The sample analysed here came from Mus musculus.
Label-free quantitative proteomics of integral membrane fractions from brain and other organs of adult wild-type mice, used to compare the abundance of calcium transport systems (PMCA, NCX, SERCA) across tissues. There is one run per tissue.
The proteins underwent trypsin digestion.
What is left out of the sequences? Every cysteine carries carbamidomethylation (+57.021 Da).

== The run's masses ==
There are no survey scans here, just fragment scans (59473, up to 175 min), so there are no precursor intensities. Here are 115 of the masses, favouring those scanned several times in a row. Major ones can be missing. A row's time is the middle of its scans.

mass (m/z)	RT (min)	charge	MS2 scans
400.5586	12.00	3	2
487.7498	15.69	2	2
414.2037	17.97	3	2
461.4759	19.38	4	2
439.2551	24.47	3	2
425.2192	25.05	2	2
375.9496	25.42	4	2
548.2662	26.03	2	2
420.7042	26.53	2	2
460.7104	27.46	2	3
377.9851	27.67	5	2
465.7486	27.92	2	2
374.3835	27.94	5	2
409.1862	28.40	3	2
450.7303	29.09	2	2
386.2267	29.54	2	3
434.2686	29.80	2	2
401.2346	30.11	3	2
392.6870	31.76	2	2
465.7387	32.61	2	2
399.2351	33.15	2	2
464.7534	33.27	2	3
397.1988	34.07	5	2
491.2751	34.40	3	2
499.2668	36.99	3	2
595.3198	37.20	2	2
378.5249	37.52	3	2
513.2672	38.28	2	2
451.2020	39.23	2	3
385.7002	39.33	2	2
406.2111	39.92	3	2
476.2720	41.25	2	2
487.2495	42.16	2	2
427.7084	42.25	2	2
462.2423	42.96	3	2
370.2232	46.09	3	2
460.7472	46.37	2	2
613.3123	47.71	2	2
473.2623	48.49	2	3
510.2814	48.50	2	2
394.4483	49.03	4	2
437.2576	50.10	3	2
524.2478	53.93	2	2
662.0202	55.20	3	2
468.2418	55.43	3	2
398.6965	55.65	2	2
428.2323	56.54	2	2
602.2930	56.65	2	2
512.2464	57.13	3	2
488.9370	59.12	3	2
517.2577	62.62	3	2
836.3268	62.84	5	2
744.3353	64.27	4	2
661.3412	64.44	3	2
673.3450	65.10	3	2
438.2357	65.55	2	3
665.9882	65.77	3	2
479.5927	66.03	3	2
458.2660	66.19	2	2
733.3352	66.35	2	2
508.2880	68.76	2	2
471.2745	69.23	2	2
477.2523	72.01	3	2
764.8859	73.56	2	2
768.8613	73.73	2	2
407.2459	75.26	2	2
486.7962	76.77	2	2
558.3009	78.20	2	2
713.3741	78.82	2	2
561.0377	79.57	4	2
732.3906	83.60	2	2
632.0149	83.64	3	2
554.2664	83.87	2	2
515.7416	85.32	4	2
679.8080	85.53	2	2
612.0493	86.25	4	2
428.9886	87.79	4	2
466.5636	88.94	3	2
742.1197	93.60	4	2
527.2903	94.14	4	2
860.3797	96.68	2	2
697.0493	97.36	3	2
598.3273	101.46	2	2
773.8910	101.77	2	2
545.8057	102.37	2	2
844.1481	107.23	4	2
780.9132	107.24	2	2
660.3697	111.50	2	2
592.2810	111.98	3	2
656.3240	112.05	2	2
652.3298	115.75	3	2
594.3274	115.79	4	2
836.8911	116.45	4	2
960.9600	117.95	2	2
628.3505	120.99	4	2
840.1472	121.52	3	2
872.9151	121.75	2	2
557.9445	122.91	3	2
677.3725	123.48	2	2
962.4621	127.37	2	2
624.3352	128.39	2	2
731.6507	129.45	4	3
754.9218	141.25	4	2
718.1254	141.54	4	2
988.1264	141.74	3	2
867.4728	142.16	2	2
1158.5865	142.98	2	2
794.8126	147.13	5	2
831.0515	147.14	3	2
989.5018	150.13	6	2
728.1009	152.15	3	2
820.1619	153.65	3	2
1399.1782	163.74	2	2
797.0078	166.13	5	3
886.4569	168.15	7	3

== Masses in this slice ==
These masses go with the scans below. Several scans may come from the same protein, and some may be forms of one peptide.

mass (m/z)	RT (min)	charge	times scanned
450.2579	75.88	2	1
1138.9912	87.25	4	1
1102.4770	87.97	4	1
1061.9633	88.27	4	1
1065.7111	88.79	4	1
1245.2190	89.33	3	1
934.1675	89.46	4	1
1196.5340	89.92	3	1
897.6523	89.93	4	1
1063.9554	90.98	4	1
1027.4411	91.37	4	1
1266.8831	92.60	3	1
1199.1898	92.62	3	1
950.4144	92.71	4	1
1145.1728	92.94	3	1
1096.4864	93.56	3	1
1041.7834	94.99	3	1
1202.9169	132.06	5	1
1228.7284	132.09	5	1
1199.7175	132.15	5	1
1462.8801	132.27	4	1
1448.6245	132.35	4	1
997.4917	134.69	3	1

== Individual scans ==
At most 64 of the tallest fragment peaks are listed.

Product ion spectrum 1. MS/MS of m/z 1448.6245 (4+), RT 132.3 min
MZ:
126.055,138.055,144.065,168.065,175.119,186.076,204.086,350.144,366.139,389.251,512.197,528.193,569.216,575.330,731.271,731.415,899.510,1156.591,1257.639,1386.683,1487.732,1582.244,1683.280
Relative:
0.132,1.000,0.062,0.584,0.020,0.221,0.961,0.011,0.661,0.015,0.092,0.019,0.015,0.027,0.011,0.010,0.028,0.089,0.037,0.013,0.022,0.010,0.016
Suggested sequence: no peptide assigned

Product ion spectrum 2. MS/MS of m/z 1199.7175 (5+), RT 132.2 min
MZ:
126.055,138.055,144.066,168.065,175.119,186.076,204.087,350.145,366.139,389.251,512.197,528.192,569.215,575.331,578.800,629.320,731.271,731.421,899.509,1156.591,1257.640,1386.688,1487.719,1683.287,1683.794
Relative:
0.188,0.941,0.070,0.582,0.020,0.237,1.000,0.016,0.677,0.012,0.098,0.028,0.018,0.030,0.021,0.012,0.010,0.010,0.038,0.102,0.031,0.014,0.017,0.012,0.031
Suggested sequence: none found

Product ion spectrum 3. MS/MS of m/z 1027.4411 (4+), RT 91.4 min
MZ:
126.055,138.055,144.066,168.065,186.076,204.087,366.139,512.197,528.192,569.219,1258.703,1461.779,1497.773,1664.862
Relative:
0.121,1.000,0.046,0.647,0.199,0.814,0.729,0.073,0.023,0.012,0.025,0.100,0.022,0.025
Suggested sequence: unknown

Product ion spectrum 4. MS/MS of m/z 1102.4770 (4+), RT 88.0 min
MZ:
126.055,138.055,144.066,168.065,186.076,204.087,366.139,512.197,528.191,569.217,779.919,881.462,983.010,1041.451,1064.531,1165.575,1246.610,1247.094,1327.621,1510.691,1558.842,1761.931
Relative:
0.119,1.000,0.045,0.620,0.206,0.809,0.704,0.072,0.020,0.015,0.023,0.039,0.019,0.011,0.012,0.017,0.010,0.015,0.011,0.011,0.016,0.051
Suggested sequence: unassigned

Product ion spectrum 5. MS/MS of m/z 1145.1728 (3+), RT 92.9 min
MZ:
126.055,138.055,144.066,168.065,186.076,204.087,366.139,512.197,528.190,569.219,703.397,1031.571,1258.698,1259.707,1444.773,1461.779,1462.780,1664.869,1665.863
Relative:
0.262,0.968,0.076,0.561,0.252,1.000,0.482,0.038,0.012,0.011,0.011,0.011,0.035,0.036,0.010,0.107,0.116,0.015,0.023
Suggested sequence: N(+2174.80)ISQILENTVK
Confidence: 90%
From: Meprin A subunit alpha (Mep1a, P28825)
Matched peaks: {"703.397": "y6", "1031.571": "y9", "138.055": "oxonium HexNAc fragment", "144.066": "oxonium HexNAc fragment", "168.065": "oxonium HexNAc-2H2O", "186.076": "oxonium HexNAc-H2O", "204.087": "oxonium HexNAc", "366.139": "oxonium HexHexNAc", "512.197": "oxonium HexHexNAcFuc", "528.190": "oxonium Hex2HexNAc", "1258.698": "Y0", "1461.779": "Y1", "1664.869": "Y2", "1259.707": "Y0 iso1", "1462.780": "Y1 iso1", "1665.863": "Y2 iso1"}

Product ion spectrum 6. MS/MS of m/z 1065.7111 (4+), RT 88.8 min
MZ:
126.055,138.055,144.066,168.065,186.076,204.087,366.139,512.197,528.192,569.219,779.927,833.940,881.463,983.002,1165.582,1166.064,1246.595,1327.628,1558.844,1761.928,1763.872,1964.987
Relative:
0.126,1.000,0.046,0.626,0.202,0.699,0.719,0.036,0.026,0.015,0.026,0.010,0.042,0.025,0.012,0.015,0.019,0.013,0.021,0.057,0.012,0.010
Suggested sequence: no reliable match

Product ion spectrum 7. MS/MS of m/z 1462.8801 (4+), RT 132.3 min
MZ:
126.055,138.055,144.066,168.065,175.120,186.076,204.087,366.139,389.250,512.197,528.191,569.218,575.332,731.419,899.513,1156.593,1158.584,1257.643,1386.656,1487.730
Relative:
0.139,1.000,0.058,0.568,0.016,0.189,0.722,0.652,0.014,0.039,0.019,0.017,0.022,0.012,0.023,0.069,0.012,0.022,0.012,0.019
Suggested sequence: unknown

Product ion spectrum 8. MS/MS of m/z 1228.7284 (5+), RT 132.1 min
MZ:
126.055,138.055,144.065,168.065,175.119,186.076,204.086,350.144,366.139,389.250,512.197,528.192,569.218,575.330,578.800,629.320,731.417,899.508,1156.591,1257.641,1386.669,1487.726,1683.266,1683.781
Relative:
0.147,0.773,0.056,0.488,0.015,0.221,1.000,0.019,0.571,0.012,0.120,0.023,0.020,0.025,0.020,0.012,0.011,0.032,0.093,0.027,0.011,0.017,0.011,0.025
Suggested sequence: no confident match

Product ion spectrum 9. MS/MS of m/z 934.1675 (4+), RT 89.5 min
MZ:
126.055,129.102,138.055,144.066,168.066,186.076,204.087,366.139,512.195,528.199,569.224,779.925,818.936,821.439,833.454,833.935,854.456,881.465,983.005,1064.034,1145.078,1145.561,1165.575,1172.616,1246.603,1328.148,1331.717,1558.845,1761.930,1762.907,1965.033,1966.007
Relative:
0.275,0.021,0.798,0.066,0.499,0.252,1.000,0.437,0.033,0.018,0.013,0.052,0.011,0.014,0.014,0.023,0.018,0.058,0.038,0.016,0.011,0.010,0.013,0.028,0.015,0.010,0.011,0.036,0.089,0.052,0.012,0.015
Suggested sequence: unknown

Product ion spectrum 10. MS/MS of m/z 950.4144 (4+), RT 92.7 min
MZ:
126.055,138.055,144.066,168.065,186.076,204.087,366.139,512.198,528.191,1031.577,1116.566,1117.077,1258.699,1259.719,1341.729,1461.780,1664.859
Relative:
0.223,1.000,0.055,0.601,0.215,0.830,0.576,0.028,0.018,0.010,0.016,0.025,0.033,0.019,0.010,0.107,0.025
Suggested sequence: no reliable match

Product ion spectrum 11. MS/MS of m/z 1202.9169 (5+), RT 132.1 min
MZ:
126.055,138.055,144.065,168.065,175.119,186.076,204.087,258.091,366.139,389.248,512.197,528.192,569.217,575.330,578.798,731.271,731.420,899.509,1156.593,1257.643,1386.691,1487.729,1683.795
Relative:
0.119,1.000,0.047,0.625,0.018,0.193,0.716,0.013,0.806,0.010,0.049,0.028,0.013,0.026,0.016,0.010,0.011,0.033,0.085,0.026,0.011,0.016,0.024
Suggested sequence: unassigned

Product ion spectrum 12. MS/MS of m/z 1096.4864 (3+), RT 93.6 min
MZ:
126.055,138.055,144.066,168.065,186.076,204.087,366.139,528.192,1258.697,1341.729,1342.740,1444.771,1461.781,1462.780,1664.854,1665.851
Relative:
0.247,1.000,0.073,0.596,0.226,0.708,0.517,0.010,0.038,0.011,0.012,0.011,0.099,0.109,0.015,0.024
Suggested sequence: no reliable match

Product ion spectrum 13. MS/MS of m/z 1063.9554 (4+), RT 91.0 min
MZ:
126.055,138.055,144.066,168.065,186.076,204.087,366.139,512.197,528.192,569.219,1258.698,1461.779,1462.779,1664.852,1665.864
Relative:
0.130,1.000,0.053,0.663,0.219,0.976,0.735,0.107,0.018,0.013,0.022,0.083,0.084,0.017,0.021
Suggested sequence: no peptide assigned

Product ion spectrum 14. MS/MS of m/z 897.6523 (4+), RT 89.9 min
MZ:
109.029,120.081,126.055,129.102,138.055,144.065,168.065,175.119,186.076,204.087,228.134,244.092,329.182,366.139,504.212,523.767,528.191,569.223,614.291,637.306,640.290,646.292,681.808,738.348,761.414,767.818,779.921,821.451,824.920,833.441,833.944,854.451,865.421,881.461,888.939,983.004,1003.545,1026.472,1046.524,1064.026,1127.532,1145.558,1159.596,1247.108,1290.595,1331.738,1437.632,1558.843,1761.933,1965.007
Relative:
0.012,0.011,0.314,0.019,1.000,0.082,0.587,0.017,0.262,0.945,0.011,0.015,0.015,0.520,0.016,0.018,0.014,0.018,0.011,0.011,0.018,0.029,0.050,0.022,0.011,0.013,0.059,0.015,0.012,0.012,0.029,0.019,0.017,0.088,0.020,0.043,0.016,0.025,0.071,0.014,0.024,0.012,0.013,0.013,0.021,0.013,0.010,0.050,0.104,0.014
Suggested sequence: N(+2028.74)ISQILENTVKGDK
Confidence: 90%
From: Meprin A subunit alpha (Mep1a, P28825)
Matched peaks: {"761.414": "y7", "1003.545": "y9", "1331.738": "y12", "228.134": "b2", "129.102": "y1-H2O", "138.055": "oxonium HexNAc fragment", "144.065": "oxonium HexNAc fragment", "168.065": "oxonium HexNAc-2H2O", "186.076": "oxonium HexNAc-H2O", "204.087": "oxonium HexNAc", "366.139": "oxonium HexHexNAc", "528.191": "oxonium Hex2HexNAc", "779.921": "Y0(2+)", "881.461": "Y1(2+)", "983.004": "Y2(2+)", "1064.026": "Y3(2+)", "1558.843": "Y0", "1761.933": "Y1", "1965.007": "Y2", "244.092": "int EN", "329.182": "int ISQ"}

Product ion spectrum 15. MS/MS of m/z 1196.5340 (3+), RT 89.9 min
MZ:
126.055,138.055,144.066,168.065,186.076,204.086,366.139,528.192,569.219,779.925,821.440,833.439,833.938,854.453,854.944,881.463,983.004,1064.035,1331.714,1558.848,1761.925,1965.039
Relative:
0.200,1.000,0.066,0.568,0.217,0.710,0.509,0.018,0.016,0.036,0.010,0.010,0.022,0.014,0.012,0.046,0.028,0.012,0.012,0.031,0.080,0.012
Suggested sequence: unknown

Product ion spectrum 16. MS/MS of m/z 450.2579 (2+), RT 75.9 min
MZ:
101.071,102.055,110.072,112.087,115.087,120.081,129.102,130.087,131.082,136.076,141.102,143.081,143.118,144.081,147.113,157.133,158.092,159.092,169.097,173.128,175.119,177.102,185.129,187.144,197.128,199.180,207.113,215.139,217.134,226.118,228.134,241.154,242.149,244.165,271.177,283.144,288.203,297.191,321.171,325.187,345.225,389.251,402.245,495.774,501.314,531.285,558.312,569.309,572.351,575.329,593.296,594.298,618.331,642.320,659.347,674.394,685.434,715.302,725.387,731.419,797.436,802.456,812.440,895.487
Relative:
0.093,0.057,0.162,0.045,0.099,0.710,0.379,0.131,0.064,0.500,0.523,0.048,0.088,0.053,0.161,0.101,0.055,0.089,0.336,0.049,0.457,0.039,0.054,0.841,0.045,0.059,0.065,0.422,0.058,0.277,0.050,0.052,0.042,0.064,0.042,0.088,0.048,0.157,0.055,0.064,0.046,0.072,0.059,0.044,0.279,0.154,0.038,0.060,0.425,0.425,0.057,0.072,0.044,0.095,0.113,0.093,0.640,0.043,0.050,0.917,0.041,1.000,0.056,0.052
Suggested sequence: PAGVWTIR
Confidence: 99%
From: Meprin A subunit alpha (Mep1a, P28825)
Matched peaks: {"175.119": "y1", "288.203": "y2", "389.251": "y3", "575.329": "y4", "674.394": "y5", "731.419": "y6", "802.456": "y7", "169.097": "b2", "226.118": "b3", "325.187": "b4", "158.092": "y1-NH3", "271.177": "y2-NH3", "594.298": "b6-H2O", "141.102": "a2", "297.191": "a4", "228.134": "int AGV", "112.087": "imm(R-NH3)", "159.092": "imm(W)"}

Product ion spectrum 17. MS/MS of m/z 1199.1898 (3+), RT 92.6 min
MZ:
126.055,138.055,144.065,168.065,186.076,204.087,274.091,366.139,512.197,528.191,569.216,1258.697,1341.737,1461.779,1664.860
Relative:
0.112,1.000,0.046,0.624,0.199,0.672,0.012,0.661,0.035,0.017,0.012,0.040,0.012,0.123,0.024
Suggested sequence: unassigned

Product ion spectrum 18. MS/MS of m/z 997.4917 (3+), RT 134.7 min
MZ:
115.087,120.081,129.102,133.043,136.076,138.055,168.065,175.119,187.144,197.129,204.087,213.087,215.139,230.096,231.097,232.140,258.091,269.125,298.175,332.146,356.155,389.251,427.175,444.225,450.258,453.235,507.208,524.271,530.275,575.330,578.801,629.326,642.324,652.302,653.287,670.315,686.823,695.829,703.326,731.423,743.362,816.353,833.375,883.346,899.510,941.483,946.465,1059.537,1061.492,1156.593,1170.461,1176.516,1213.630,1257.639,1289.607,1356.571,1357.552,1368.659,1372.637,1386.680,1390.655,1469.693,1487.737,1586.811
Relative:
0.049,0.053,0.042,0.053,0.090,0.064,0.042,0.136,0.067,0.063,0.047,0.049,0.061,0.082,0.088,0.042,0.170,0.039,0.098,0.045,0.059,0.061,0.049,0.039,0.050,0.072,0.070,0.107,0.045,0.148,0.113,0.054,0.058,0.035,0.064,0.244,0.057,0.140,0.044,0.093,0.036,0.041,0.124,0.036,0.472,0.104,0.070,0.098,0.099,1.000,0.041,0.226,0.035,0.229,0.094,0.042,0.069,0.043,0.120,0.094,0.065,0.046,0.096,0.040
Relative to scan 16, the neutral mass is about 2090.95 Da heavier. The peaks in common include that scan's y1, y3, y4 and y6.
Suggested sequence: PGNSSGGIYLDDITLTETPCPAGVWTIR
Confidence: 99%
From: Meprin A subunit alpha (Mep1a, P28825)
Matched peaks: {"175.119": "y1", "389.251": "y3", "575.330": "y4", "731.423": "y6", "899.510": "y8", "450.258": "y8(2+)", "1059.537": "y9", "530.275": "y9(2+)", "1156.593": "y10", "578.801": "y10(2+)", "1257.639": "y11", "629.326": "y11(2+)", "1386.680": "y12", "1487.737": "y13", "269.125": "b3", "356.155": "b4", "670.315": "b8", "833.375": "b9", "946.465": "b10", "1061.492": "b11", "1176.516": "b12", "1289.607": "b13", "1390.655": "b14", "1368.659": "y12-H2O", "652.302": "b8-H2O", "653.287": "b8-NH3", "816.353": "b9-NH3", "1372.637": "b14-H2O", "642.324": "a8", "187.144": "int IT-CO", "197.129": "int IT-H2O", "213.087": "int TE-H2O", "215.139": "int IT", "230.096": "int PC-CO", "231.097": "int TE", "258.091": "int PC", "332.146": "int TET", "444.225": "int GVWT", "507.208": "int YLDD", "133.043": "imm(C(cam))", "136.076": "imm(Y)"}

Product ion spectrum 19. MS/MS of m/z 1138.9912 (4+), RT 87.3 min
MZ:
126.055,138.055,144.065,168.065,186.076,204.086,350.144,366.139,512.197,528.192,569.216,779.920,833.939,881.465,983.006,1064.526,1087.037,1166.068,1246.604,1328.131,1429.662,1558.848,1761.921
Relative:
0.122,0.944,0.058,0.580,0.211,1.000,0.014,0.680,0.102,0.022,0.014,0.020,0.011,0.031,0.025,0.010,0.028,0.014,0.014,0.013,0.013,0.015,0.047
Suggested sequence: unidentified

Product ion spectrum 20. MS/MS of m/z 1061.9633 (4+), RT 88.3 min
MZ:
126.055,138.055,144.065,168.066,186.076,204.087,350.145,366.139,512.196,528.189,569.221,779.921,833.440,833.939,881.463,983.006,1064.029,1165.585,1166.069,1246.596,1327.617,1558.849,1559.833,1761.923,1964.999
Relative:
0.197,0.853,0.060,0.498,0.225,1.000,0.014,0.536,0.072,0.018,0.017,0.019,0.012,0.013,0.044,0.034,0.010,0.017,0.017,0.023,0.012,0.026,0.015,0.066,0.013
Suggested sequence: unassigned

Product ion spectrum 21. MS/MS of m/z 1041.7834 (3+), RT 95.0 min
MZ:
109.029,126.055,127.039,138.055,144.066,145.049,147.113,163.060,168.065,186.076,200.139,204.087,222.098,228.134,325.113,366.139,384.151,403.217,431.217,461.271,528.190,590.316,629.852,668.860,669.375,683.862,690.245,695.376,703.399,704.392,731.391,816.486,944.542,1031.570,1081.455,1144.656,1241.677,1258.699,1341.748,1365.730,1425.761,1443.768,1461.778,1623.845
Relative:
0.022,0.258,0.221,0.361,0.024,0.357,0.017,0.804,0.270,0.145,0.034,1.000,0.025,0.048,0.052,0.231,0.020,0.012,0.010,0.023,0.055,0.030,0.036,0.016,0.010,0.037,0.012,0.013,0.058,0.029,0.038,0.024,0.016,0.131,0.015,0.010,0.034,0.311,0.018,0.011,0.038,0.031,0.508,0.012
Suggested sequence: N(+1864.63)ISQILENTVK
Confidence: 90%
From: Meprin A subunit alpha (Mep1a, P28825)
Matched peaks: {"147.113": "y1", "461.271": "y4", "590.316": "y5", "703.399": "y6", "816.486": "y7", "944.542": "y8", "1031.570": "y9", "1144.656": "y10", "228.134": "b2", "200.139": "a2", "138.055": "oxonium HexNAc fragment", "144.066": "oxonium HexNAc fragment", "168.065": "oxonium HexNAc-2H2O", "186.076": "oxonium HexNAc-H2O", "204.087": "oxonium HexNAc", "366.139": "oxonium HexHexNAc", "528.190": "oxonium Hex2HexNAc", "629.852": "Y0(2+)", "731.391": "Y1(2+)", "1258.699": "Y0", "1461.778": "Y1"}

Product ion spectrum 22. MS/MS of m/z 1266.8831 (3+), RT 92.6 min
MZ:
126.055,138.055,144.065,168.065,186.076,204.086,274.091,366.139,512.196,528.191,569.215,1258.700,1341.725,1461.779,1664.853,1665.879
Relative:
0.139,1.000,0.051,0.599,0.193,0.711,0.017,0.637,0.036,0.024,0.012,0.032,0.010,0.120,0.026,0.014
Suggested sequence: no peptide assigned

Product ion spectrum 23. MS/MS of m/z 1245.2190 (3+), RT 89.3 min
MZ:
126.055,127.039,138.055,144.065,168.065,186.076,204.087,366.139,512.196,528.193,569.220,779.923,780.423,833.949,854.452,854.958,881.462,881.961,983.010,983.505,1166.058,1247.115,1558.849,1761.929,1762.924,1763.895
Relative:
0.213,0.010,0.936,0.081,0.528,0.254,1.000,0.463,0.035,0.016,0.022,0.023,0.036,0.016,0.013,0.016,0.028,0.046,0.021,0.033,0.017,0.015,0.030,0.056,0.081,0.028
Suggested sequence: unassigned

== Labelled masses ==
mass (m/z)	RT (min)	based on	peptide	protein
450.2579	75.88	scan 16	PAGVWTIR	Mep1a
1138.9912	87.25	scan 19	unknown	-
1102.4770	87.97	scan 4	unknown	-
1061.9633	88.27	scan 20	unknown	-
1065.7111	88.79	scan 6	unknown	-
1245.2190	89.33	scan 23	unknown	-
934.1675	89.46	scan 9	unknown	-
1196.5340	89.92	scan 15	unknown	-
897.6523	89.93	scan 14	N(+2028.74)ISQILENTVKGDK	Mep1a
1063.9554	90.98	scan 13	unknown	-
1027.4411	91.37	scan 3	unknown	-
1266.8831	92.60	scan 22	unknown	-
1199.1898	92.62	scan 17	unknown	-
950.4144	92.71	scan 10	unknown	-
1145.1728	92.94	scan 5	N(+2174.80)ISQILENTVK	Mep1a
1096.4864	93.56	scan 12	unknown	-
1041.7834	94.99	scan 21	N(+1864.63)ISQILENTVK	Mep1a
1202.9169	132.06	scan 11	unknown	-
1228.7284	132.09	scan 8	unknown	-
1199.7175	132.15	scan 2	unknown	-
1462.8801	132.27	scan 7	unknown	-
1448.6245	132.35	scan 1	unknown	-
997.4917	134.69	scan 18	PGNSSGGIYLDDITLTETPCPAGVWTIR	Mep1a

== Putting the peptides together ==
- Scans 5, 14, 16, 18 and 21: 4 peptides of Meprin A subunit alpha (Mep1a, P28825). These scans cover residues 411-452 of its 747 residues.